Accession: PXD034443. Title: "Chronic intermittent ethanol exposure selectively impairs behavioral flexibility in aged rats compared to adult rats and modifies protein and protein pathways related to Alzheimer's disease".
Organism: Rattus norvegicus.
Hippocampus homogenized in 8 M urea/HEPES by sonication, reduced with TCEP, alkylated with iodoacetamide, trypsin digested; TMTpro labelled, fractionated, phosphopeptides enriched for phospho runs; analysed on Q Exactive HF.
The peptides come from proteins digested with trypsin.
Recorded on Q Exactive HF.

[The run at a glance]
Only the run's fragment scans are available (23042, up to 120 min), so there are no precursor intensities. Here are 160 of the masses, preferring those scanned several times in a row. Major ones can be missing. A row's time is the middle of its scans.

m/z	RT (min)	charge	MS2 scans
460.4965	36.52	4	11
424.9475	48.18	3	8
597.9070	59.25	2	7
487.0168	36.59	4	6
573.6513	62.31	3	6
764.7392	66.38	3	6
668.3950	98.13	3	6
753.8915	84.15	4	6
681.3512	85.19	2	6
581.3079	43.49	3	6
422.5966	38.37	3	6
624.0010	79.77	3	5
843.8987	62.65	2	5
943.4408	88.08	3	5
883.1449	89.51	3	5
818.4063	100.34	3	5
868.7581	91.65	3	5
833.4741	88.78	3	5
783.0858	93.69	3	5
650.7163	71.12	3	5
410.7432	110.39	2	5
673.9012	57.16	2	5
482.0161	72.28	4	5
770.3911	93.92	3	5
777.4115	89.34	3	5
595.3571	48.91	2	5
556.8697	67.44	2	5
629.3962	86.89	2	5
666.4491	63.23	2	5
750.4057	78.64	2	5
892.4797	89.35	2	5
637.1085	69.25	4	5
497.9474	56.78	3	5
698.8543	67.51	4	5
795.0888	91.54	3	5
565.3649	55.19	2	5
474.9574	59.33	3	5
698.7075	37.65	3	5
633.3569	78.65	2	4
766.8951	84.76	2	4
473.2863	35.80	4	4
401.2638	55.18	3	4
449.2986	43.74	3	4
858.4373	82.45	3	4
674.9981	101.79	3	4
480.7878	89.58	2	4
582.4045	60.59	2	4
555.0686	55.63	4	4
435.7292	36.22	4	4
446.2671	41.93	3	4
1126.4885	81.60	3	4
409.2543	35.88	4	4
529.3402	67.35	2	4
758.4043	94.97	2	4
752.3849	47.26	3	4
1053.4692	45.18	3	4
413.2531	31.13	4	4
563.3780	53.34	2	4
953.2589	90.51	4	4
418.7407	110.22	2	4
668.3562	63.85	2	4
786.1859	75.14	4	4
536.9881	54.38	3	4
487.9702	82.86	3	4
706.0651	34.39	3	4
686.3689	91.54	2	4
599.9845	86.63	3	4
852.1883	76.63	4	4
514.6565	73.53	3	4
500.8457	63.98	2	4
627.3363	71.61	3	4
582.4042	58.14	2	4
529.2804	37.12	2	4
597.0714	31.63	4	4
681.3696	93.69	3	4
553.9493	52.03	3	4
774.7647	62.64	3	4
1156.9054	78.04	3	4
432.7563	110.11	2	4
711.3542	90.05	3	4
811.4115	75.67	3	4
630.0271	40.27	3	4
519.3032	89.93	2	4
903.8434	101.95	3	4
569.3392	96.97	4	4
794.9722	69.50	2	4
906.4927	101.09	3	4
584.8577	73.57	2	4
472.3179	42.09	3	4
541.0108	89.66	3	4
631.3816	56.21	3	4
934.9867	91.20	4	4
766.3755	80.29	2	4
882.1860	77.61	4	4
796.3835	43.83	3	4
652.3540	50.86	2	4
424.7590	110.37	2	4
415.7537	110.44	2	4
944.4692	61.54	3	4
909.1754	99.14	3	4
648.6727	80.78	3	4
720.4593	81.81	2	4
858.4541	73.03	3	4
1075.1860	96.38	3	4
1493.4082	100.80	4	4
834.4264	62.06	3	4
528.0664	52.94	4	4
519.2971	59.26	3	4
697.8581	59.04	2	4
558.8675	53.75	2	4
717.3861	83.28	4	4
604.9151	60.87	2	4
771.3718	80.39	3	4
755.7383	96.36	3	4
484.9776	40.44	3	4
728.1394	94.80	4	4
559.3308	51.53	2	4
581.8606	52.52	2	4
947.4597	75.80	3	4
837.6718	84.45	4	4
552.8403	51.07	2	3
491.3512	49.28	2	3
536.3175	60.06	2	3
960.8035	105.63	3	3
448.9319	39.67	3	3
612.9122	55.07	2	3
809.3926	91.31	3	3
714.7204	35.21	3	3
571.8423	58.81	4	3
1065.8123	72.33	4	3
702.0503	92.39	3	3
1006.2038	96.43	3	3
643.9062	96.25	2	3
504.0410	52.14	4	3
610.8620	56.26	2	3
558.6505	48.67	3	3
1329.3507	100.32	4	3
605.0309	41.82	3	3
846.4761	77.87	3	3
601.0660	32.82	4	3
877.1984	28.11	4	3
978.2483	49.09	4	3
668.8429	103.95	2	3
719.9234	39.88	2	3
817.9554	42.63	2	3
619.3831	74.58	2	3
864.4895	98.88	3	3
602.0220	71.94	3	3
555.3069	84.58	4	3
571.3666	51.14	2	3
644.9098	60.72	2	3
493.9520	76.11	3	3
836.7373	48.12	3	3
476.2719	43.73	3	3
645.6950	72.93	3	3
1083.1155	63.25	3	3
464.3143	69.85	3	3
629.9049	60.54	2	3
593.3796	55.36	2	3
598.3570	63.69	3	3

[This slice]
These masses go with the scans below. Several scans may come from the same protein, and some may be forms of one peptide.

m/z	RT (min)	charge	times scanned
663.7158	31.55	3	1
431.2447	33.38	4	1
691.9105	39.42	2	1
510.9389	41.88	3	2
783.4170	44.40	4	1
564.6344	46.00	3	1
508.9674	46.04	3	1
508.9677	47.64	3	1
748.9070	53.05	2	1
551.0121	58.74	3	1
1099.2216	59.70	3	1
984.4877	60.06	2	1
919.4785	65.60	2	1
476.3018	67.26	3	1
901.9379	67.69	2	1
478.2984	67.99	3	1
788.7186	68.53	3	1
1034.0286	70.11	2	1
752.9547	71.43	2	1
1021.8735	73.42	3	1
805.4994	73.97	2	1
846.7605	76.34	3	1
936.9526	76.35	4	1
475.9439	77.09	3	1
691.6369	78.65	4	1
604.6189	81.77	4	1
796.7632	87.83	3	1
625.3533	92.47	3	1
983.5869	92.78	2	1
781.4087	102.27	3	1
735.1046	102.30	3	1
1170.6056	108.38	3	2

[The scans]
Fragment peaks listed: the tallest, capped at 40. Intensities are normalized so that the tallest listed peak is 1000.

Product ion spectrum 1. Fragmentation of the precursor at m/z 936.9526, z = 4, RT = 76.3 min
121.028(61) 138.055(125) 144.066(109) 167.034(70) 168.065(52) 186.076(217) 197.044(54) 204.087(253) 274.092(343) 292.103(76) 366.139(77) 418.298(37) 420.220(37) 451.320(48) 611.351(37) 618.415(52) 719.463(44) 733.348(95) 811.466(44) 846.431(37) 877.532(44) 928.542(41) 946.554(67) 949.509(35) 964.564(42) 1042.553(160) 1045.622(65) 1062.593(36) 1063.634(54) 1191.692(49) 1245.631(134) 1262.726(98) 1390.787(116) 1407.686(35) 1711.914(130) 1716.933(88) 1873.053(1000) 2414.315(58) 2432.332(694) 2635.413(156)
Explained peaks: 420.220 is y4, 733.348 is y7 +PTD, 846.431 is y8 +L, 1042.553 is y10 +PV, 618.415 is b3 +(+304.21)-TVL, 719.463 is b4 +T, 877.532 is b6 +GT, 964.564 is b7 +S, 1063.634 is b8 +V, 1191.692 is b9 +Q, 1262.726 is b10 +A, 1390.787 is b11 +Q, 946.554 is b7-H2O, 1045.622 is b8-H2O, 138.055 is HexNAc fragment oxonium, 144.066 is HexNAc fragment oxonium, 168.065 is HexNAc-2H2O oxonium, 186.076 is HexNAc-H2O oxonium, 204.087 is HexNAc oxonium, 274.092 is NeuAc-H2O oxonium, 292.103 is NeuAc oxonium, 366.139 is HexHexNAc oxonium, 2432.332 is Y0, 2635.413 is Y1
Possible peptides:
- (+304.21)-TVLTGTSVQAQPVLPTDSASR with O-linked sugar of composition HexNAc2Hex2NeuAc2 (+1312.455 Da); the site is not settled: fairly confident, 90%

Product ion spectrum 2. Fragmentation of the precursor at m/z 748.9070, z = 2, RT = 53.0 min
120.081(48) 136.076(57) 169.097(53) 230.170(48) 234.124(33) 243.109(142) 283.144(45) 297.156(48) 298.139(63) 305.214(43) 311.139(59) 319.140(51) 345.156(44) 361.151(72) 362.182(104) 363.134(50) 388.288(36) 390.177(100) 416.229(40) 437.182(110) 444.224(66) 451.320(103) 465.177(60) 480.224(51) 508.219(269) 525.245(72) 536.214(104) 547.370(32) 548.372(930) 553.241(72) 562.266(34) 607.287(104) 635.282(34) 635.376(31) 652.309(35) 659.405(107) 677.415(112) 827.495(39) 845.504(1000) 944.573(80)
Explained peaks: 451.320 is y1 +K(+304.21), 548.372 is y2 +P, 677.415 is y3 +E, 845.504 is y5 +PA, 944.573 is y6 +V, 243.109 is b3 +AGN, 390.177 is b4 +F, 553.241 is b5 +Y, 652.309 is b6 +V, 659.405 is y3-H2O, 827.495 is y5-H2O, 536.214 is b5-NH3, 635.282 is b6-NH3, 362.182 is a4, 525.245 is a5, 169.097 is internal PA, 283.144 is internal FY-CO, 298.139 is internal PAE, 311.139 is internal FY, 319.140 is internal GNF, 120.081 is F immonium, 136.076 is Y immonium, 305.214 is tag ion
Possible peptides:
- AGNFYVPAEPK(+304.21): confident, 99%

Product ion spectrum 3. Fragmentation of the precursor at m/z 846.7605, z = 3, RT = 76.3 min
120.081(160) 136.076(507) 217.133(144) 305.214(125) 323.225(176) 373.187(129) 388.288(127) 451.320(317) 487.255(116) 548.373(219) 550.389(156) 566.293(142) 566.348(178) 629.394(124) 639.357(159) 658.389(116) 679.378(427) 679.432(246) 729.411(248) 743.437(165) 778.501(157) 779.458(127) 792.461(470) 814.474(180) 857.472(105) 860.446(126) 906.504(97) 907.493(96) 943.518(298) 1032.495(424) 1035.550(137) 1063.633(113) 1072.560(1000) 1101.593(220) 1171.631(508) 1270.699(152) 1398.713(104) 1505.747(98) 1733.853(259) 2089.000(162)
Explained peaks: 566.348 is y2 +K(+304.21)N(+0.98), 729.411 is y3 +Y, 857.472 is y4 +Q, 1101.593 is y6 +PF, 566.293 is b2 +(+304.21)-TC(+57.02), 679.378 is b3 +L, 792.461 is b4 +L, 906.504 is b5 +N, 1035.550 is b6 +E, 373.187 is internal PFQ, 120.081 is F immonium, 136.076 is Y immonium, 305.214 is tag ion
Possible peptides:
- (+304.21)-TC(+57.02)LLNETGDEPFQYK(+304.21)N(+0.98): confident, 99%

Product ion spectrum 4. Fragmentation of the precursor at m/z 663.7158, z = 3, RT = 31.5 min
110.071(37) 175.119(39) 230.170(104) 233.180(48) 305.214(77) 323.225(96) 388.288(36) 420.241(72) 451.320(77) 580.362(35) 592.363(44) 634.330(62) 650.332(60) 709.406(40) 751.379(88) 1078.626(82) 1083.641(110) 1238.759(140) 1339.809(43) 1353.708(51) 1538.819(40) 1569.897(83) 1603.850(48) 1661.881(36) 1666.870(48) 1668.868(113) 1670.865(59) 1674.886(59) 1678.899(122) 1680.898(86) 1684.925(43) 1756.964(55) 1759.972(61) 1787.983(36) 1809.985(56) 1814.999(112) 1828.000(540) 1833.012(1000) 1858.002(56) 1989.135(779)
Explained peaks: 451.320 is y1 +K(+304.21), 580.362 is y2 +E, 709.406 is y3 +E, 1238.759 is y5 +PK(+304.21), 1339.809 is y6 +T, 1569.897 is y8 +TE, 420.241 is b1 +(+304.21)-D, 650.332 is b3 +TE, 751.379 is b4 +T, 1538.819 is b8, 1989.135 is prec, 305.214 is tag ion
Possible peptides:
- (+304.21)-DTETPK(+304.21)EEK(+304.21): fairly confident, 90%

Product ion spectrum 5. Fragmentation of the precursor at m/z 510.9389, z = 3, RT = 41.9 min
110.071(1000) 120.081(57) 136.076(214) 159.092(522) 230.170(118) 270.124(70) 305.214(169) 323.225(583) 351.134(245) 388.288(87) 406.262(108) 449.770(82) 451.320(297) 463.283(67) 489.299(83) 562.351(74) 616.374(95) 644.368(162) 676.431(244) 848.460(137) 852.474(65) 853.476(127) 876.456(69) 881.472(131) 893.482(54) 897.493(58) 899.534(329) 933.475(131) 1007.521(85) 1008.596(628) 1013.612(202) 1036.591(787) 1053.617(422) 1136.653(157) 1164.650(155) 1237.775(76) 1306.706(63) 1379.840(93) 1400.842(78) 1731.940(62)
Explained peaks: no assignments
Possible peptides: no confident match

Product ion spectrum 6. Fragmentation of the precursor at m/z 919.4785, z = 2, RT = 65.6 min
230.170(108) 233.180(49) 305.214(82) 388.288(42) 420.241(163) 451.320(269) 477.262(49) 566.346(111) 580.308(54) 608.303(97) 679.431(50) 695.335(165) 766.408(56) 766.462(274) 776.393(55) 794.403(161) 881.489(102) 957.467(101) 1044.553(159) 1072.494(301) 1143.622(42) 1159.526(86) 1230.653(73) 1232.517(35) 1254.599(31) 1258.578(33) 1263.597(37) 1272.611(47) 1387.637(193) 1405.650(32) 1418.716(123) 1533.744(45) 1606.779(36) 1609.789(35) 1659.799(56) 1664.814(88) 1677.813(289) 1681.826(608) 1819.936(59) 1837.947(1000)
Explained peaks: 451.320 is y1 +K(+304.21), 566.346 is y2 +D, 679.431 is y3 +L, 766.462 is y4 +S, 881.489 is y5 +D, 1044.553 is y6 +Y, 1143.622 is y7 +V, 1230.653 is y8 +S, 1418.716 is y10 +GM, 420.241 is b1 +(+304.21)-D, 477.262 is b2 +G, 608.303 is b3 +M, 695.335 is b4 +S, 794.403 is b5 +V, 957.467 is b6 +Y, 1072.494 is b7 +D, 1159.526 is b8 +S, 1272.611 is b9 +L, 1387.637 is b10 +D, 776.393 is b5-H2O, 1254.599 is b9-H2O, 580.308 is a3, 766.408 is a5, 1837.947 is prec, 305.214 is tag ion
Possible peptides:
- (+304.21)-DGMSVYDSLDK(+304.21): confident, 99%

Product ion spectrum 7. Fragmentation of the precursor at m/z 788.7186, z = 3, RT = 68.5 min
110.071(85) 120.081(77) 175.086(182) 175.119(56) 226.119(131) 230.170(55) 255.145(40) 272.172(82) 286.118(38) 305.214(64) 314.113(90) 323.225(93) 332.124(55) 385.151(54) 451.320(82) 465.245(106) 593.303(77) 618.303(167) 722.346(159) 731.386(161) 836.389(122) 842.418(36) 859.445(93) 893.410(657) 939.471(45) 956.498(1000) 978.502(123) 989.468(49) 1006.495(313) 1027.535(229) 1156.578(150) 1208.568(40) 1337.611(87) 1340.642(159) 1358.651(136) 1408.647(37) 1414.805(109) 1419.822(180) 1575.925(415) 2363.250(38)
Explained peaks: 175.119 is y1 +R, 272.172 is y2 +P, 618.303 is y5 +SC(+57.02)V, 731.386 is y6 +I, 859.445 is y7 +Q, 956.498 is y8 +P, 1027.535 is y9 +A, 1156.578 is y10 +E, 1358.651 is y11 +W(+15.99), 465.245 is b1 +(+304.21)-C(+57.02), 593.303 is b2 +Q, 722.346 is b3 +E, 836.389 is b4 +N, 893.410 is b5 +G, 1006.495 is b6 +L, 1208.568 is b7 +W(+15.99), 1337.611 is b8 +E, 1408.647 is b9 +A, 255.145 is y2-NH3, 842.418 is y7-NH3, 939.471 is y8-NH3, 1340.642 is y11-H2O, 989.468 is b6-NH3, 978.502 is a6, 226.119 is internal PQ, 314.113 is internal W(+15.99)E-H2O, 332.124 is internal W(+15.99)E, 305.214 is tag ion
Possible peptides:
- (+304.21)-C(+57.02)QENGLW(+15.99)EAPQISC(+57.02)VPR: fairly confident, 90%

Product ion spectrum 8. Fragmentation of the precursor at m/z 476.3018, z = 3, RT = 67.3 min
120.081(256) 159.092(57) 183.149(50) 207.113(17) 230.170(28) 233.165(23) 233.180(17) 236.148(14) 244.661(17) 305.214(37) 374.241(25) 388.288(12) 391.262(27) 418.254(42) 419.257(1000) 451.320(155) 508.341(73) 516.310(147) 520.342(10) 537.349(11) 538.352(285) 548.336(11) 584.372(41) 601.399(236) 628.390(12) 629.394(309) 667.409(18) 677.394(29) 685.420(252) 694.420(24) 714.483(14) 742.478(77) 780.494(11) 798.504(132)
Explained peaks: 451.320 is y1 +K(+304.21), 538.352 is y2 +S, 685.420 is y3 +F, 798.504 is y4 +I, 419.257 is b1 +(+304.21)-N, 516.310 is b2 +P, 629.394 is b3 +I, 742.478 is b4 +I, 520.342 is y2-H2O, 667.409 is y3-H2O, 780.494 is y4-H2O, 391.262 is a1, 601.399 is a3, 714.483 is a4, 374.241 is internal IIF, 120.081 is F immonium, 305.214 is tag ion
Possible peptides:
- (+304.21)-NPIIFSK(+304.21): confident, 99%

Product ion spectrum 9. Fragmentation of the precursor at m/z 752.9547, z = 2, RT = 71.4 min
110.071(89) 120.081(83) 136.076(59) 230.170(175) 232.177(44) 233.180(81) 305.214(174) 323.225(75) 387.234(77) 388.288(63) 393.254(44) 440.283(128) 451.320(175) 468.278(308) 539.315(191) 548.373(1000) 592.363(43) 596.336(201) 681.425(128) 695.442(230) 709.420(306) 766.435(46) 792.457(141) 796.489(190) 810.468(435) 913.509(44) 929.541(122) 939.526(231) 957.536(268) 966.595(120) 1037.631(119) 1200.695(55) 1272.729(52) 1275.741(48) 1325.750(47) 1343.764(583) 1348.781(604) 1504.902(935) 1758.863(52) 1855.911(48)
Explained peaks: 451.320 is y1 +K(+304.21), 548.373 is y2 +P, 695.442 is y3 +F, 796.489 is y4 +T, 966.595 is y6 +GL, 1037.631 is y7 +A, 468.278 is b1 +(+304.21)-Y, 539.315 is b2 +A, 596.336 is b3 +G, 709.420 is b4 +L, 810.468 is b5 +T, 957.536 is b6 +F, 792.457 is b5-H2O, 939.526 is b6-H2O, 440.283 is a1, 681.425 is a4, 929.541 is a6, 1504.902 is prec, 120.081 is F immonium, 136.076 is Y immonium, 305.214 is tag ion
Possible peptides:
- (+304.21)-YAGLTFPK(+304.21): confident, 99%

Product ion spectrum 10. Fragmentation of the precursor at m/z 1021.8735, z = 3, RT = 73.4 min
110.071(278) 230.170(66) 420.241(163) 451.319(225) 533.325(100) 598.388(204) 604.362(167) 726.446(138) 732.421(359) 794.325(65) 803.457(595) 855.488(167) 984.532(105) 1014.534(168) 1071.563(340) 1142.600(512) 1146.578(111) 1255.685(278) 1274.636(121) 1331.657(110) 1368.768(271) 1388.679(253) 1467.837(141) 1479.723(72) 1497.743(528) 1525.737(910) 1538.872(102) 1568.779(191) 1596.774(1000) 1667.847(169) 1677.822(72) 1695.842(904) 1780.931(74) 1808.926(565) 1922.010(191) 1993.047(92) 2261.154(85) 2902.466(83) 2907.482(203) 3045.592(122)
Explained peaks: 451.319 is y1 +K(+304.21), 598.388 is y2 +F, 726.446 is y3 +Q, 855.488 is y4 +E, 984.532 is y5 +E, 1071.563 is y6 +S, 1142.600 is y7 +A, 1255.685 is y8 +I, 1368.768 is y9 +L, 1467.837 is y10 +V, 1538.872 is y11 +A, 2261.154 is y18, 420.241 is b1 +(+304.21)-D, 533.325 is b2 +L, 604.362 is b3 +A, 732.421 is b4 +Q, 803.457 is b5 +A, 1146.578 is b8 +PDM, 1274.636 is b9 +Q, 1331.657 is b10 +G, 1388.679 is b11 +G, 1525.737 is b12 +H, 1596.774 is b13 +A, 1695.842 is b14 +V, 1808.926 is b15 +L, 1922.010 is b16 +I, 1993.047 is b17 +A, 1677.822 is b14-H2O, 1497.743 is a12, 1568.779 is a13, 1667.847 is a14, 1780.931 is a15, 110.071 is H immonium
Possible peptides:
- (+304.21)-DLAQAPDMQGGHAVLIASEEQFK(+304.21): confident, 99%

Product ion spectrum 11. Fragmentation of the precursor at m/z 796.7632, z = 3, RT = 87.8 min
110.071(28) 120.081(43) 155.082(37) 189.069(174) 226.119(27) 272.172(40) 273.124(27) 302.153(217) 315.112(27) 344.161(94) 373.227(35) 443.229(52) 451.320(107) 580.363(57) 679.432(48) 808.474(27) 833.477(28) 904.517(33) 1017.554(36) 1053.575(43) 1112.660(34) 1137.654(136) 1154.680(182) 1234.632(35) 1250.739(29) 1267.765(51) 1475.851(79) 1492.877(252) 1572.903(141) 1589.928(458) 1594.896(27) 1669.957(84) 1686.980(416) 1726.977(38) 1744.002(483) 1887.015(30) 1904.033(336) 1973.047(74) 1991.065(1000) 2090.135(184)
Explained peaks: 451.320 is y1 +K(+304.21), 580.363 is y2 +E, 679.432 is y3 +V, 808.474 is y4 +E, 1017.554 is b8, 1137.654 is y7-H2O, 120.081 is F immonium
Possible peptides:
- (+304.21)-LLDGEAGGSELFSEVEK(+304.21): fairly confident, 90%

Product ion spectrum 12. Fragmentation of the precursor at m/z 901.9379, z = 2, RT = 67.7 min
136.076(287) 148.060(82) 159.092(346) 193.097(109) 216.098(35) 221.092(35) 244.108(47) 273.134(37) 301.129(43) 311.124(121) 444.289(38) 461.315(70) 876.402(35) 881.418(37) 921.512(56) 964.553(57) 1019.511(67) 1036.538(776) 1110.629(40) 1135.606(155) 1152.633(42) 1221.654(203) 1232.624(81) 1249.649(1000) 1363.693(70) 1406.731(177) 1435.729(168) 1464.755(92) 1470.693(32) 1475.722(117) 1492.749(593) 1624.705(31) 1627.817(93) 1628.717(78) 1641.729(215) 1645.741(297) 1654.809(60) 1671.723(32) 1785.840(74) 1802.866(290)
Explained peaks: 148.060 is y1 +E, 311.124 is y2 +Y, 461.315 is b1 +(+304.21)-R, 921.512 is b5, 1036.538 is b6 +D, 1135.606 is b7 +V, 1249.649 is b8 +N, 1435.729 is b9 +W, 1492.749 is b10 +G, 1019.511 is b6-NH3, 1232.624 is b8-NH3, 1475.722 is b10-NH3, 1221.654 is a8, 1464.755 is a10, 1802.866 is prec, 193.097 is internal GY-CO, 221.092 is internal GY, 244.108 is internal WG, 273.134 is internal NW-CO, 301.129 is internal NW, 136.076 is Y immonium, 159.092 is W immonium
Possible peptides:
- (+304.21)-RPFSEDVNWGYE: confident, 99%

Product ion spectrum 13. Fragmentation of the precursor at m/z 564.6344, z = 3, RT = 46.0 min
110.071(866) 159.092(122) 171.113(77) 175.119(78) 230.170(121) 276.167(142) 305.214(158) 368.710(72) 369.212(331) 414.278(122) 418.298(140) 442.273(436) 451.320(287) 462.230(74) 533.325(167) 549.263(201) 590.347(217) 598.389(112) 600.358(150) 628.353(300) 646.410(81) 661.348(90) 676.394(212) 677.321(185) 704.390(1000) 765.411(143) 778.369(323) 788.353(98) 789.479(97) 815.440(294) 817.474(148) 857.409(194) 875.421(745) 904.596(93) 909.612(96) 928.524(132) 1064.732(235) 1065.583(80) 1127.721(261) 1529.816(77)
Explained peaks: 175.119 is y1 +R, 276.167 is y2 +T, 462.230 is y4 +GE, 549.263 is y5 +S, 677.321 is y6 +Q, 778.369 is y7 +T, 875.421 is y8 +P, 418.298 is b1 +(+304.21)-L, 533.325 is b2 +D, 590.347 is b3 +G, 704.390 is b4 +N, 817.474 is b5 +L, 857.409 is y8-H2O, 676.394 is a4, 789.479 is a5, 305.214 is tag ion
Possible peptides:
- (+304.21)-LDGNLPTQSGETR: confident, 99%

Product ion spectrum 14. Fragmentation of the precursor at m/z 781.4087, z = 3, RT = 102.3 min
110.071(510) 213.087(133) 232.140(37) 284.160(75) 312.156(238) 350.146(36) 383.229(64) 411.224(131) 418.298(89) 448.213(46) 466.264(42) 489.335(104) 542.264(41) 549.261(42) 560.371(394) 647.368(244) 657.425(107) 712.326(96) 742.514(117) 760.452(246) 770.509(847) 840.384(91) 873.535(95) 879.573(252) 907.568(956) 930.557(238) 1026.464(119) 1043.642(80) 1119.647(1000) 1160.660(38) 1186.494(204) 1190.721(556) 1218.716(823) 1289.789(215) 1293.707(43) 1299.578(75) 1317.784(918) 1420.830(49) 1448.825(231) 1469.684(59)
Explained peaks: 232.140 is y2 +GR, 448.213 is y4 +SE, 549.261 is y5 +T, 712.326 is y6 +Y, 840.384 is y7 +Q, 1026.464 is y8 +W, 1186.494 is y9 +C(+57.02), 1299.578 is y10 +I, 1469.684 is y12 +GL, 647.368 is b3 +(+304.21)-VQD, 760.452 is b4 +L, 873.535 is b5 +I, 930.557 is b6 +G, 1043.642 is b7 +L
Possible peptides:
- (+304.21)-VQDLIGLIC(+57.02)WQYTSEGR: confident, 99%

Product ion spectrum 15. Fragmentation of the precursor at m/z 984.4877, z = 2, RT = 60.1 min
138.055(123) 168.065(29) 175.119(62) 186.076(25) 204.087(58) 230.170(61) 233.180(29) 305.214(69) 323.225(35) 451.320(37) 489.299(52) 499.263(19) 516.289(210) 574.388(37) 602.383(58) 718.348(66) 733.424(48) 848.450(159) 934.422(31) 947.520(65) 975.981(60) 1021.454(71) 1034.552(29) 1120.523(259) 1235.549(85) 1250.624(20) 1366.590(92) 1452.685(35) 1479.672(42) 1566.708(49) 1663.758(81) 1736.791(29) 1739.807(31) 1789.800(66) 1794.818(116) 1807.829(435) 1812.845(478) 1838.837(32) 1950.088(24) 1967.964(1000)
Explained peaks: 175.119 is y1 +R, 516.289 is y4 +NNI, 718.348 is y6 +SD, 934.422 is y8 +SE, 1021.454 is y9 +S, 1120.523 is y10 +V, 1235.549 is y11 +D, 1366.590 is y12 +M, 1479.672 is y13 +L, 489.299 is b2 +(+304.21)-PS, 602.383 is b3 +L, 733.424 is b4 +M, 848.450 is b5 +D, 947.520 is b6 +V, 1034.552 is b7 +S, 1250.624 is b9 +SE, 1452.685 is b11 +SD, 499.263 is y4-NH3, 574.388 is a3, 975.981 is prec-NH3²⁺, 1967.964 is prec, 305.214 is tag ion
Possible peptides:
- (+304.21)-PSLMDVSSESDNNIR: confident, 99%

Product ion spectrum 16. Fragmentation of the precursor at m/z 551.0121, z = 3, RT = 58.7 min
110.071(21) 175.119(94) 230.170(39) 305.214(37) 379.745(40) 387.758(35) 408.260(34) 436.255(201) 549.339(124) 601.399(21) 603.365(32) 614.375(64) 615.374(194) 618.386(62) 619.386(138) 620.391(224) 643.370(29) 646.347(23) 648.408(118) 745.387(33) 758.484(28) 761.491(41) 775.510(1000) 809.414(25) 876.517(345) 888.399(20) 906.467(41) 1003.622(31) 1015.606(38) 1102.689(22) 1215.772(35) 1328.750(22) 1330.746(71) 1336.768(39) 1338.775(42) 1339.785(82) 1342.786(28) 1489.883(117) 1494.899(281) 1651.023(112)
Explained peaks: 175.119 is y1 +R, 775.510 is y4 +PAK(+304.21), 1003.622 is y6 +ID, 1102.689 is y7 +V, 1215.772 is y8 +L, 436.255 is b1 +(+304.21)-M, 549.339 is b2 +L, 648.408 is b3 +V, 761.491 is b4 +I, 876.517 is b5 +D, 758.484 is y4-NH3, 379.745 is y4-NH3²⁺, 408.260 is a1, 1651.023 is prec, 601.399 is internal PAK(+304.21), 305.214 is tag ion
Possible peptides:
- (+304.21)-MLVIDPAK(+304.21)R: confident, 99%

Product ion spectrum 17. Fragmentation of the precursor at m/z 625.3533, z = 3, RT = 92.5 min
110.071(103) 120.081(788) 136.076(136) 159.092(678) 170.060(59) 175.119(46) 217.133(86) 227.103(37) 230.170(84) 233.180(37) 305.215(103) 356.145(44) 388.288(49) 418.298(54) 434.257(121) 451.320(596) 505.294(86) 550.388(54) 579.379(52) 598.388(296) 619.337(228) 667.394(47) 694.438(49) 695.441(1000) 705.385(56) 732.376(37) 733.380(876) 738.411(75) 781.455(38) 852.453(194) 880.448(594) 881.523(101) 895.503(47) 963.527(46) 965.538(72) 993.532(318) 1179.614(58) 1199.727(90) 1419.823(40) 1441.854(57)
Explained peaks: 451.320 is y1 +K(+304.21), 598.388 is y2 +F, 695.441 is y3 +P, 881.523 is y4 +W, 434.257 is b1 +(+304.21)-E, 505.294 is b2 +A, 619.337 is b3 +N, 733.380 is b4 +N, 880.448 is b5 +F, 993.532 is b6 +L, 1179.614 is b7 +W, 705.385 is a4, 852.453 is a5, 965.538 is a6, 120.081 is F immonium, 159.092 is W immonium, 305.215 is tag ion
Possible peptides:
- (+304.21)-EANNFLWPFK(+304.21): confident, 99%

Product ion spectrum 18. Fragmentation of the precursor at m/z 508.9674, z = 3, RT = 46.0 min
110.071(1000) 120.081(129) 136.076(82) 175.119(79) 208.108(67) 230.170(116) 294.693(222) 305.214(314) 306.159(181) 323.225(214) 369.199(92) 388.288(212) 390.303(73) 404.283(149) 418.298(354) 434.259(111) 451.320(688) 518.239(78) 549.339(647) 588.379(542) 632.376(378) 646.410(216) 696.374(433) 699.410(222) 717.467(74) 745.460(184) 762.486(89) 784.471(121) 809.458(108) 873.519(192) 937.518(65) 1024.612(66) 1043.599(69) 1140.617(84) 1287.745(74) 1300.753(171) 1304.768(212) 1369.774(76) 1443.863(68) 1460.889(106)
Explained peaks: 451.320 is y1 +K(+304.21), 588.379 is y2 +H, 294.693 is y2²⁺, 418.298 is b1 +(+304.21)-L, 549.339 is b2 +M, 696.374 is b3 +M(+15.99), 809.458 is b4 +L, 937.518 is b5 +Q, 699.410 is y3-NH3, 1043.599 is y6-CH4SO, 632.376 is b3-CH4SO, 745.460 is b4-CH4SO, 873.519 is b5-CH4SO, 390.303 is a1, 110.071 is H immonium, 305.214 is tag ion
Possible peptides:
- (+304.21)-LMM(+15.99)LQHK(+304.21): confident, 99%

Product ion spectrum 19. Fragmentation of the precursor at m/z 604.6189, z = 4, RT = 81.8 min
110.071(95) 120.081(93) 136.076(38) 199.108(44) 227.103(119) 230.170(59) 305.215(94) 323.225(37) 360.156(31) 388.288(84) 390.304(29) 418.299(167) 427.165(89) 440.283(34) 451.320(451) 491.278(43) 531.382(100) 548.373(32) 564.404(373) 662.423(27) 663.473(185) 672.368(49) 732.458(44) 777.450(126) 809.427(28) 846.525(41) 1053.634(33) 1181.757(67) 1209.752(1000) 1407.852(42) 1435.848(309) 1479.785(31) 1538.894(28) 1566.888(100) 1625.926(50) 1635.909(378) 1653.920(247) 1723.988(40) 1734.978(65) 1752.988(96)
Explained peaks: 451.320 is y1 +K(+304.21), 564.404 is y2 +L, 663.473 is y3 +V, 418.299 is b1 +(+304.21)-I, 531.382 is b2 +L, 662.423 is b3 +M, 777.450 is b4 +D, 1209.752 is b5 +K(+304.21), 1435.848 is b7 +PE, 1566.888 is b8 +M, 1653.920 is b9 +S, 1752.988 is b10 +V, 1635.909 is b9-H2O, 1734.978 is b10-H2O, 390.304 is a1, 1181.757 is a5, 1407.852 is a7, 1538.894 is a8, 1625.926 is a9, 199.108 is internal PE-CO, 227.103 is internal PE, 360.156 is internal LMD, 305.215 is tag ion
Possible peptides:
- (+304.21)-ILMDK(+304.21)PEMSVVLK(+304.21): confident, 99%

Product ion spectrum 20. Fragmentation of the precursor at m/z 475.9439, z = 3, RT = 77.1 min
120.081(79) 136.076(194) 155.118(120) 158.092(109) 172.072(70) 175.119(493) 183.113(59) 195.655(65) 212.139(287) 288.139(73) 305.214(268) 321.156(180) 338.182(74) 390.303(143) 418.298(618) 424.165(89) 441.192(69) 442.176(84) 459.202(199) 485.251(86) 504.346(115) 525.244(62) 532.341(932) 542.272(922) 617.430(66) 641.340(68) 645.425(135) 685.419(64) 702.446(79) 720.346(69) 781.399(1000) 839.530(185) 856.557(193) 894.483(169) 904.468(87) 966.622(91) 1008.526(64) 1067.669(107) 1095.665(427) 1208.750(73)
Explained peaks: 175.119 is y1 +R, 338.182 is y2 +Y, 485.251 is y3 +F, 542.272 is y4 +G, 641.340 is y5 +V, 781.399 is y7 +GT(-18.01), 894.483 is y8 +L, 1008.526 is y9 +N, 418.298 is b1 +(+304.21)-L, 532.341 is b2 +N, 645.425 is b3 +L, 702.446 is b4 +G, 158.092 is y1-NH3, 321.156 is y2-NH3, 525.244 is y4-NH3, 685.419 is b4-NH3, 390.303 is a1, 504.346 is a2, 617.430 is a3, 155.118 is internal T(-18.01)V-CO, 183.113 is internal T(-18.01)V, 120.081 is F immonium, 136.076 is Y immonium, 305.214 is tag ion
Possible peptides:
- (+304.21)-LNLGT(-18.01)VGFYR: fairly confident, 90%

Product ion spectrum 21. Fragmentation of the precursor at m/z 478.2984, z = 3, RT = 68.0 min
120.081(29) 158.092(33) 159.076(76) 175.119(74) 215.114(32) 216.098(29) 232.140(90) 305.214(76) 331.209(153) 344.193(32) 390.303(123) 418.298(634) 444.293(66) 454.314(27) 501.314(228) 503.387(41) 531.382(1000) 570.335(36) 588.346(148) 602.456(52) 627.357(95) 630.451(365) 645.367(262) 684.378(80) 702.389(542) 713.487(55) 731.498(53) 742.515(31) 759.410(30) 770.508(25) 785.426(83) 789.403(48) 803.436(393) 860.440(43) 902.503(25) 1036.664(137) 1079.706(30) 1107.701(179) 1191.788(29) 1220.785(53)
Explained peaks: 175.119 is y1 +R, 232.140 is y2 +G, 331.209 is y3 +V, 444.293 is y4 +L, 501.314 is y5 +G, 588.346 is y6 +S, 645.367 is y7 +G, 702.389 is y8 +G, 803.436 is y9 +T, 902.503 is y10 +V, 418.298 is b1 +(+304.21)-I, 531.382 is b2 +L, 630.451 is b3 +V, 731.498 is b4 +T, 158.092 is y1-NH3, 215.114 is y2-NH3, 570.335 is y6-H2O, 627.357 is y7-H2O, 684.378 is y8-H2O, 785.426 is y9-H2O, 713.487 is b4-H2O, 770.508 is b5-H2O, 390.303 is a1, 503.387 is a2, 602.456 is a3, 159.076 is internal TG, 216.098 is internal TGG, 305.214 is tag ion
Possible peptides:
- (+304.21)-ILVTGGSGLVGR: confident, 99%

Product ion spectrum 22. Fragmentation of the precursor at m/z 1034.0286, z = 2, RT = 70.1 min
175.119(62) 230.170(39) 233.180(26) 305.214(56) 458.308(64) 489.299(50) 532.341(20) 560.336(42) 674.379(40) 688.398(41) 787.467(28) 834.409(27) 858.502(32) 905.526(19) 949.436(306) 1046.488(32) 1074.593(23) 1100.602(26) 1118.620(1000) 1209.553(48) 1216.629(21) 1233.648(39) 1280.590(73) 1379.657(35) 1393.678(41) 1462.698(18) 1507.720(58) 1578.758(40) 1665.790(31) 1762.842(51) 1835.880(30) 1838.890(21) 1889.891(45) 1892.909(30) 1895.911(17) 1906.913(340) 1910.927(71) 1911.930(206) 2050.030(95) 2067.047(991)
Explained peaks: 175.119 is y1 +R, 458.308 is y4 +AIV, 688.398 is y6 +TE, 787.467 is y7 +V, 858.502 is y8 +A, 1118.620 is y10 +PY, 1233.648 is y11 +D, 1393.678 is y12 +C(+57.02), 1507.720 is y13 +N, 1578.758 is y14 +A, 1665.790 is y15 +S, 489.299 is b2 +(+304.21)-PS, 560.336 is b3 +A, 674.379 is b4 +N, 834.409 is b5 +C(+57.02), 949.436 is b6 +D, 1046.488 is b7 +P, 1209.553 is b8 +Y, 1280.590 is b9 +A, 1379.657 is b10 +V, 1100.602 is y10-H2O, 1216.629 is y11-NH3, 1462.698 is b11-H2O, 532.341 is a3, 2067.047 is prec, 305.214 is tag ion
Possible peptides:
- (+304.21)-PSANC(+57.02)DPYAVTEAIVR: confident, 99%

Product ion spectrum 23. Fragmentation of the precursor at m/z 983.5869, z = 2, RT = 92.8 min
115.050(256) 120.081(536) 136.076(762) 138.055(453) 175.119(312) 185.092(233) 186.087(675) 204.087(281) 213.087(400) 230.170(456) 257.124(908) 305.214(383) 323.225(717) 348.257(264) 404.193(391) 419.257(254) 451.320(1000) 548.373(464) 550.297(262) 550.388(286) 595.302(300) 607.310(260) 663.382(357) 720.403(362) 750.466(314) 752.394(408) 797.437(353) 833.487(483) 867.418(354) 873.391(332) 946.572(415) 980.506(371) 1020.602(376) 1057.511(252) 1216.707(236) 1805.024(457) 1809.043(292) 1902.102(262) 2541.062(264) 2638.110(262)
Explained peaks: 451.320 is y1 +K(+304.21), 550.388 is y2 +V, 750.466 is y4 +AE, 1020.602 is y7 +GNV, 419.257 is b1 +(+304.21)-N, 550.297 is b2 +M, 663.382 is b3 +L, 720.403 is b4 +G, 833.487 is b5 +L, 946.572 is b6 +L, 1216.707 is b9 +GNV, 305.214 is tag ion
Possible peptides:
- (+304.21)-NMLGLLGNVAEVK(+304.21): confident, 99%

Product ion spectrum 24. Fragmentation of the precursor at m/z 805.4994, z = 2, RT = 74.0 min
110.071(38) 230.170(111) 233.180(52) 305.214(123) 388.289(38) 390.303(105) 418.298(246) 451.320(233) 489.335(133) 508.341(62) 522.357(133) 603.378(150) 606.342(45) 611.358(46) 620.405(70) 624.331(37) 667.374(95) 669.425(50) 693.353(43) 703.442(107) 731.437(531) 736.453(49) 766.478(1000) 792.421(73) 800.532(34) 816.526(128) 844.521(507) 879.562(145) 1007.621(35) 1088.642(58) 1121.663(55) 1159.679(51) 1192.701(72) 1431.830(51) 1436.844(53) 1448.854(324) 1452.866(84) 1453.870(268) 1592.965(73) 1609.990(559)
Explained peaks: 451.320 is y1 +K(+304.21), 522.357 is y2 +A, 669.425 is y3 +F, 766.478 is y4 +P, 879.562 is y5 +L, 1007.621 is y6 +Q, 1121.663 is y7 +N, 1192.701 is y8 +A, 418.298 is b1 +(+304.21)-L, 489.335 is b2 +A, 603.378 is b3 +N, 731.437 is b4 +Q, 844.521 is b5 +L, 1088.642 is b7 +PF, 1159.679 is b8 +A, 390.303 is a1, 703.442 is a4, 816.526 is a5, 1609.990 is prec, 305.214 is tag ion
Possible peptides:
- (+304.21)-LANQLPFAK(+304.21): confident, 99%

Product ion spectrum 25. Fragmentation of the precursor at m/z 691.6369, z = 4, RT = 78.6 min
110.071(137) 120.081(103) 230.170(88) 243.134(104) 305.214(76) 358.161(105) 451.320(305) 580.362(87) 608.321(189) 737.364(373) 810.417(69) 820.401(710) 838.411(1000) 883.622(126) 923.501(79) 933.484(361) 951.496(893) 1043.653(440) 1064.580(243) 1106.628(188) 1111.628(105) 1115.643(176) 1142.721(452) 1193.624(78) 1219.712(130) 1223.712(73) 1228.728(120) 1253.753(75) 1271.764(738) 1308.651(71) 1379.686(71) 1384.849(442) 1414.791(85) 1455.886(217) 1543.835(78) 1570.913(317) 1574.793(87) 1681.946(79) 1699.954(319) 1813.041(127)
Explained peaks: 451.320 is y1 +K(+304.21), 883.622 is y2 +K(+304.21), 1043.653 is y3 +C(+57.02), 1142.721 is y4 +V, 1271.764 is y5 +E, 1384.849 is y6 +I, 1455.886 is y7 +A, 1570.913 is y8 +D, 1699.954 is y9 +E, 1813.041 is y10 +L, 608.321 is b3 +(+304.21)-TSD, 737.364 is b4 +E, 838.411 is b5 +T, 951.496 is b6 +L, 1064.580 is b7 +L, 1193.624 is b8 +E, 1308.651 is b9 +D, 1379.686 is b10 +A, 1253.753 is y5-H2O, 1681.946 is y9-H2O, 820.401 is b5-H2O, 933.484 is b6-H2O, 810.417 is a5, 923.501 is a6, 243.134 is internal LE, 358.161 is internal LED, 305.214 is tag ion
Possible peptides:
- (+304.21)-TSDETLLEDAIEVC(+57.02)K(+304.21)K(+304.21): confident, 99%

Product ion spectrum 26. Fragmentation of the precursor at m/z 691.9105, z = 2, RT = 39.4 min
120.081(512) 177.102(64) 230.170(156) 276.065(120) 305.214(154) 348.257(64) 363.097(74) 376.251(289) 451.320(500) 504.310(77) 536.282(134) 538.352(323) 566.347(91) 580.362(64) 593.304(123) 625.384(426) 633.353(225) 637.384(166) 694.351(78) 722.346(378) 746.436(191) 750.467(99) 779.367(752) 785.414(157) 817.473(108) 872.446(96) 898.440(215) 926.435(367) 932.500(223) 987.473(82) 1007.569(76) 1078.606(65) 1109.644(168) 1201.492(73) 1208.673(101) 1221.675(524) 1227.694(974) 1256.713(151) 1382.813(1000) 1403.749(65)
Explained peaks: 451.320 is y1 +K(+304.21), 566.347 is y2 +D, 637.384 is y3 +A, 750.467 is y4 +I, 1007.569 is y6 +QE, 376.251 is b1 +(+304.21)-A, 504.310 is b2 +Q, 633.353 is b3 +E, 746.436 is b4 +I, 817.473 is b5 +A, 932.500 is b6 +D, 348.257 is a1, 1382.813 is prec, 305.214 is tag ion
Possible peptides:
- (+304.21)-AQEIADK(+304.21): confident, 99%

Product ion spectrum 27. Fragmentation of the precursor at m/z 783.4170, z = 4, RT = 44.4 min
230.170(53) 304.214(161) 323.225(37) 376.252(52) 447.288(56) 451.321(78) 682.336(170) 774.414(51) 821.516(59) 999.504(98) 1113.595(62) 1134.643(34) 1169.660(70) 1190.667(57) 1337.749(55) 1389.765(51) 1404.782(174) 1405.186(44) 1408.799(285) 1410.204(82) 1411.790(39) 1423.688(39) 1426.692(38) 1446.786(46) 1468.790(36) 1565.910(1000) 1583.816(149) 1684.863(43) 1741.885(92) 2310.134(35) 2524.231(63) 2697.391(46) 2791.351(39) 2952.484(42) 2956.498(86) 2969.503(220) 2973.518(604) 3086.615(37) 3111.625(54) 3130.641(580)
Explained peaks: 304.214 is y2²⁺ +K(+304.21)R, 821.516 is y4 +VD, 1134.643 is y7 +PTD, 1389.765 is y10 +PTG, 1446.786 is y11 +G, 774.414 is y12²⁺ +T, 2697.391 is y23, 1169.660 is b8, 1337.749 is b10 +PA, 1468.790 is b11 +M, 1583.816 is b12 +D, 1684.863 is b13 +T, 1741.885 is b14 +G, 2310.134 is b20, 2524.231 is b22 +VD, 3130.641 is prec
Possible peptides:
- (+304.21)-EGPRPLSQPAMDTGPTGPTDVDK(+304.21)R: fairly confident, 90%

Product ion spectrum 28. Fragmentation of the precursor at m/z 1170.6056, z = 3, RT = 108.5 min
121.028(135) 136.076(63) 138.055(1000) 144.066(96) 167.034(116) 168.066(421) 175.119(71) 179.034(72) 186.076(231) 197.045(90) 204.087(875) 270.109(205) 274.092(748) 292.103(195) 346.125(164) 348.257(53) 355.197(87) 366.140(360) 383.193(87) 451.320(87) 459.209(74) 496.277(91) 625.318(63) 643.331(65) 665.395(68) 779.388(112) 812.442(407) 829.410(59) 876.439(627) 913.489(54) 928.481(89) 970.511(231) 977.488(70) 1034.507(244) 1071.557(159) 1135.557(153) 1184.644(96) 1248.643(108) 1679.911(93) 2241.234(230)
Explained peaks: 175.119 is y1 +R, 779.388 is y7, 876.439 is y8 +P, 977.488 is y9 +T, 1034.507 is y10 +G, 1135.557 is y11 +T, 1248.643 is y12 +L, 346.125 is b3 +TED, 459.209 is b4 +L, 643.331 is b6 +IA, 829.410 is b7 +W, 928.481 is b8 +V, 625.318 is b6-H2O, 270.109 is internal PGD, 383.193 is internal PGDI, 496.277 is internal PGDIL, 136.076 is Y immonium
Possible peptides:
- TEDLIAWVSQFVTLYPGDILLTGTPP(+15.99)GVGMFR: leaning, 75%
- TEDLIAWVSQFVTLYPGDILLTGTPPGVGM(+15.99)FR: doubtful, 15%

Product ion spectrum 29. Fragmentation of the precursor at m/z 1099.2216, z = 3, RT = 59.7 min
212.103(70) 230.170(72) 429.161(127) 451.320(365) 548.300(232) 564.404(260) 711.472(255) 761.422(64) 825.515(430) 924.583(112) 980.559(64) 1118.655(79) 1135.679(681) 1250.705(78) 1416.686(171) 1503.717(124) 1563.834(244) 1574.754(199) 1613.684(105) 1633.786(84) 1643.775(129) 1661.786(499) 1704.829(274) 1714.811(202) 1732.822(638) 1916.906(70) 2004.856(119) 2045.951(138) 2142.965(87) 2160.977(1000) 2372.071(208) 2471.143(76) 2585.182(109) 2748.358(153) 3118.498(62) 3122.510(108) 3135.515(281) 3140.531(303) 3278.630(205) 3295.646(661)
Explained peaks: 451.320 is y1 +K(+304.21), 564.404 is y2 +L, 711.472 is y3 +F, 825.515 is y4 +N, 924.583 is y5 +V, 1135.679 is y7 +PN, 1250.705 is y8 +D, 1563.834 is y11 +PSE, 2748.358 is y23, 548.300 is b3 +(+304.21)-AGD, 761.422 is b5 +GR, 1416.686 is b11, 1503.717 is b12 +S, 1574.754 is b13 +A, 1661.786 is b14 +S, 1732.822 is b15 +A, 1916.906 is b17 +PS, 2045.951 is b18 +E, 2160.977 is b19 +D, 2372.071 is b21 +PN, 2471.143 is b22 +V, 2585.182 is b23 +N, 1118.655 is y7-NH3, 1643.775 is b14-H2O, 1714.811 is b15-H2O, 2142.965 is b19-H2O, 1633.786 is a14, 1704.829 is a15, 3295.646 is prec, 212.103 is internal PN, 429.161 is internal PSED
Possible peptides:
- (+304.21)-AGDGRPC(+57.02)PTAESASAPSEDPNVNFLK(+304.21): confident, 99%

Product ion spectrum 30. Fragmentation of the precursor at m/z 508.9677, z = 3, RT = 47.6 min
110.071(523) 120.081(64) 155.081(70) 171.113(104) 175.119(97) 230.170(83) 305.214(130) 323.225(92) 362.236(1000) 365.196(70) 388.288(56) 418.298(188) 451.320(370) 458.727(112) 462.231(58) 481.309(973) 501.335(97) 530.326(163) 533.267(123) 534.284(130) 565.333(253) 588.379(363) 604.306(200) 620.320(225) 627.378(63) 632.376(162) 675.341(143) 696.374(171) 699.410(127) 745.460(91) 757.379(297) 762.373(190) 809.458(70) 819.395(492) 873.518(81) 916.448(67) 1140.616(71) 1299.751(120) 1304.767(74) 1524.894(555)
Same precursor as scan 18, but 2 min later. A modification may sit on another residue here, which would move the fragments between the two sites. Recurring here: scan 18's b1, b3, b4, y1 and y2.
Explained peaks: 451.320 is y1 +K(+304.21), 588.379 is y2 +H, 418.298 is b1 +(+304.21)-L, 565.333 is b2 +M(+15.99), 696.374 is b3 +M, 809.458 is b4 +L, 699.410 is y3-NH3, 501.335 is b2-CH4SO, 632.376 is b3-CH4SO, 745.460 is b4-CH4SO, 873.518 is b5-CH4SO, 1524.894 is prec, 110.071 is H immonium, 305.214 is tag ion
Possible peptides:
- (+304.21)-LM(+15.99)MLQHK(+304.21): confident, 98%

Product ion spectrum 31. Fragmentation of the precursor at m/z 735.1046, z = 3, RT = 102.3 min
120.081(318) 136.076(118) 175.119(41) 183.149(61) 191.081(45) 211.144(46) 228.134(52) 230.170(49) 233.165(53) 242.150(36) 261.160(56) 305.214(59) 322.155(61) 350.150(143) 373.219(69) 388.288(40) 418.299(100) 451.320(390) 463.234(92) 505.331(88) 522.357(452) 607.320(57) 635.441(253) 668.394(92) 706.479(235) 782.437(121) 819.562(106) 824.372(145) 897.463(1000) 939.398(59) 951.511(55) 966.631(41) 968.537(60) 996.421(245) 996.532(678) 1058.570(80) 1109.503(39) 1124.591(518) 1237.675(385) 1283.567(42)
Explained peaks: 451.320 is y1 +K(+304.21), 522.357 is y2 +A, 635.441 is y3 +I, 706.479 is y4 +A, 819.562 is y5 +L, 966.631 is y6 +F, 418.299 is b1 +(+304.21)-L, 505.331 is b2 +S, 668.394 is b3 +Y, 782.437 is b4 +N, 897.463 is b5 +D, 996.532 is b6 +V, 1124.591 is b7 +Q, 1237.675 is b8 +L, 968.537 is a6, 228.134 is internal VQ, 233.165 is internal LF-CO, 242.150 is internal QL, 261.160 is internal LF, 120.081 is F immonium, 136.076 is Y immonium, 305.214 is tag ion
Possible peptides:
- (+304.21)-LSYNDVQLFLAIAK(+304.21): confident, 99%

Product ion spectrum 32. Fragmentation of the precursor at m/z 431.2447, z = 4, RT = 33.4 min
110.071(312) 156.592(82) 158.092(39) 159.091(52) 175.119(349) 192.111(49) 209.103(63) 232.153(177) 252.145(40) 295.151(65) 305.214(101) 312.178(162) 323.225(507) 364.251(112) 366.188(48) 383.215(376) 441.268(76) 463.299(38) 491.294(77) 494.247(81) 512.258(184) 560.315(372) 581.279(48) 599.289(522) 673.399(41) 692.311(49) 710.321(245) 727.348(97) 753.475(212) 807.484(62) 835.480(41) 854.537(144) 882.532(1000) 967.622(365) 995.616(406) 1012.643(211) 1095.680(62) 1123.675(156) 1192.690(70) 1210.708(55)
Explained peaks: no assignments
Possible peptides: unknown

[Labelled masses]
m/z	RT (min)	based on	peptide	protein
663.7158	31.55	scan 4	(+304.21)-DTETPK(+304.21)EEK(+304.21)	Bcan
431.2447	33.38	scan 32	not assigned	-
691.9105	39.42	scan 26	(+304.21)-AQEIADK(+304.21)	Astn1
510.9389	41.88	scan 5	not assigned	-
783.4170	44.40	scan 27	(+304.21)-EGPRPLSQPAMDTGPTGPTDVDK(+304.21)R	Palm3
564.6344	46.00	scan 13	(+304.21)-LDGNLPTQSGETR	Tbcd
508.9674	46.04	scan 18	(+304.21)-LMM(+15.99)LQHK(+304.21)	Kif21a
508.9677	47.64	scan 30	(+304.21)-LM(+15.99)MLQHK(+304.21)	Kif21a
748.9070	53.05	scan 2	AGNFYVPAEPK(+304.21)	Rpl7
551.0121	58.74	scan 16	(+304.21)-MLVIDPAK(+304.21)R	Mapk10
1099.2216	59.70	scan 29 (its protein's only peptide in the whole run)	(+304.21)-AGDGRPC(+57.02)PTAESASAPSEDPNVNFLK(+304.21)	Sqstm1 (rests on one peptide)
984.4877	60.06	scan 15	(+304.21)-PSLMDVSSESDNNIR	Nedd4l
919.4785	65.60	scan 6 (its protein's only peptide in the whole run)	(+304.21)-DGMSVYDSLDK(+304.21)	Araf (rests on one peptide)
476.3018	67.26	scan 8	(+304.21)-NPIIFSK(+304.21)	Fahd2a
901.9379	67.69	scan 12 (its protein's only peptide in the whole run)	(+304.21)-RPFSEDVNWGYE	Chgb (rests on one peptide)
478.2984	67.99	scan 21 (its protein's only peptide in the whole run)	(+304.21)-ILVTGGSGLVGR	Gfus (rests on one peptide)
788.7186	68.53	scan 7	(+304.21)-C(+57.02)QENGLW(+15.99)EAPQISC(+57.02)VPR	Bcan
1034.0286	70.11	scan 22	(+304.21)-PSANC(+57.02)DPYAVTEAIVR	Glul
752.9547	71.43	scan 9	(+304.21)-YAGLTFPK(+304.21)	Mapk10
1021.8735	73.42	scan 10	(+304.21)-DLAQAPDMQGGHAVLIASEEQFK(+304.21)	Llgl1
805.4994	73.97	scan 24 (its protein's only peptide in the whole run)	(+304.21)-LANQLPFAK(+304.21)	Armc10 (rests on one peptide)
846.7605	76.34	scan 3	(+304.21)-TC(+57.02)LLNETGDEPFQYK(+304.21)N(+0.98)	Glul
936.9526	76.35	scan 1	(+304.21)-TVLTGTSVQAQPVLPTDSASR and O-linked sugar of composition HexNAc2Hex2NeuAc2 (+1312.455 Da), position not fixed by the fragments	Bcan
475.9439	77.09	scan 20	(+304.21)-LNLGT(-18.01)VGFYR	Npepps
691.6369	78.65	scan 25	(+304.21)-TSDETLLEDAIEVC(+57.02)K(+304.21)K(+304.21)	Uchl3
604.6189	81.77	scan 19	(+304.21)-ILMDK(+304.21)PEMSVVLK(+304.21)	Npepps
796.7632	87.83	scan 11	(+304.21)-LLDGEAGGSELFSEVEK(+304.21)	Palm3
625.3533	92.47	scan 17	(+304.21)-EANNFLWPFK(+304.21)	Rpl7
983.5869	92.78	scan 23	(+304.21)-NMLGLLGNVAEVK(+304.21)	Zer1
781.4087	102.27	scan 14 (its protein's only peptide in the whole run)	(+304.21)-VQDLIGLIC(+57.02)WQYTSEGR	Mapkap1 (rests on one peptide)
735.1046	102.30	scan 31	(+304.21)-LSYNDVQLFLAIAK(+304.21)	Vps13d
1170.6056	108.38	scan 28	TEDLIAWVSQFVTLYPGDILLTGTPP(+15.99)GVGMFR (site uncertain)	Fahd2a

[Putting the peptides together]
- Scans 1, 4 and 7: 3 peptides of Brevican core protein (Bcan, P55068). These scans cover residues 456-464, 594-614 and 834-850 of its 883 residues.
- Scans 2 and 17: 2 peptides of Large ribosomal subunit protein uL30 (Rpl7, P05426). These scans cover residues 90-100 and 215-224 of its 260 residues.
- Scans 3 and 22: 2 peptides of Glutamine synthetase (Glul, P09606). These scans cover residues 342-373 of its 373 residues.
- Scans 8 and 28: 2 peptides of Oxaloacetate tautomerase Fahd2a, mitochondrial (Fahd2a, B2RYW9). These scans cover residues 129-135 and 255-286 of its 313 residues.
- Scans 9 and 16: 2 peptides of Mitogen-activated protein kinase 10 (Mapk10, P49187). These scans cover residues 304-311 and 339-347 of its 464 residues.
- Scans 11 and 27: 2 peptides of RCG51505, isoform CRA_a (Palm3, A6IYB5). These scans cover residues 133-156 and 575-591 of its 733 residues.
- Scans 19 and 20: 2 peptides of Aminopeptidase (Npepps, F1M9V7). These scans cover residues 560-572 and 582-591 of its 920 residues.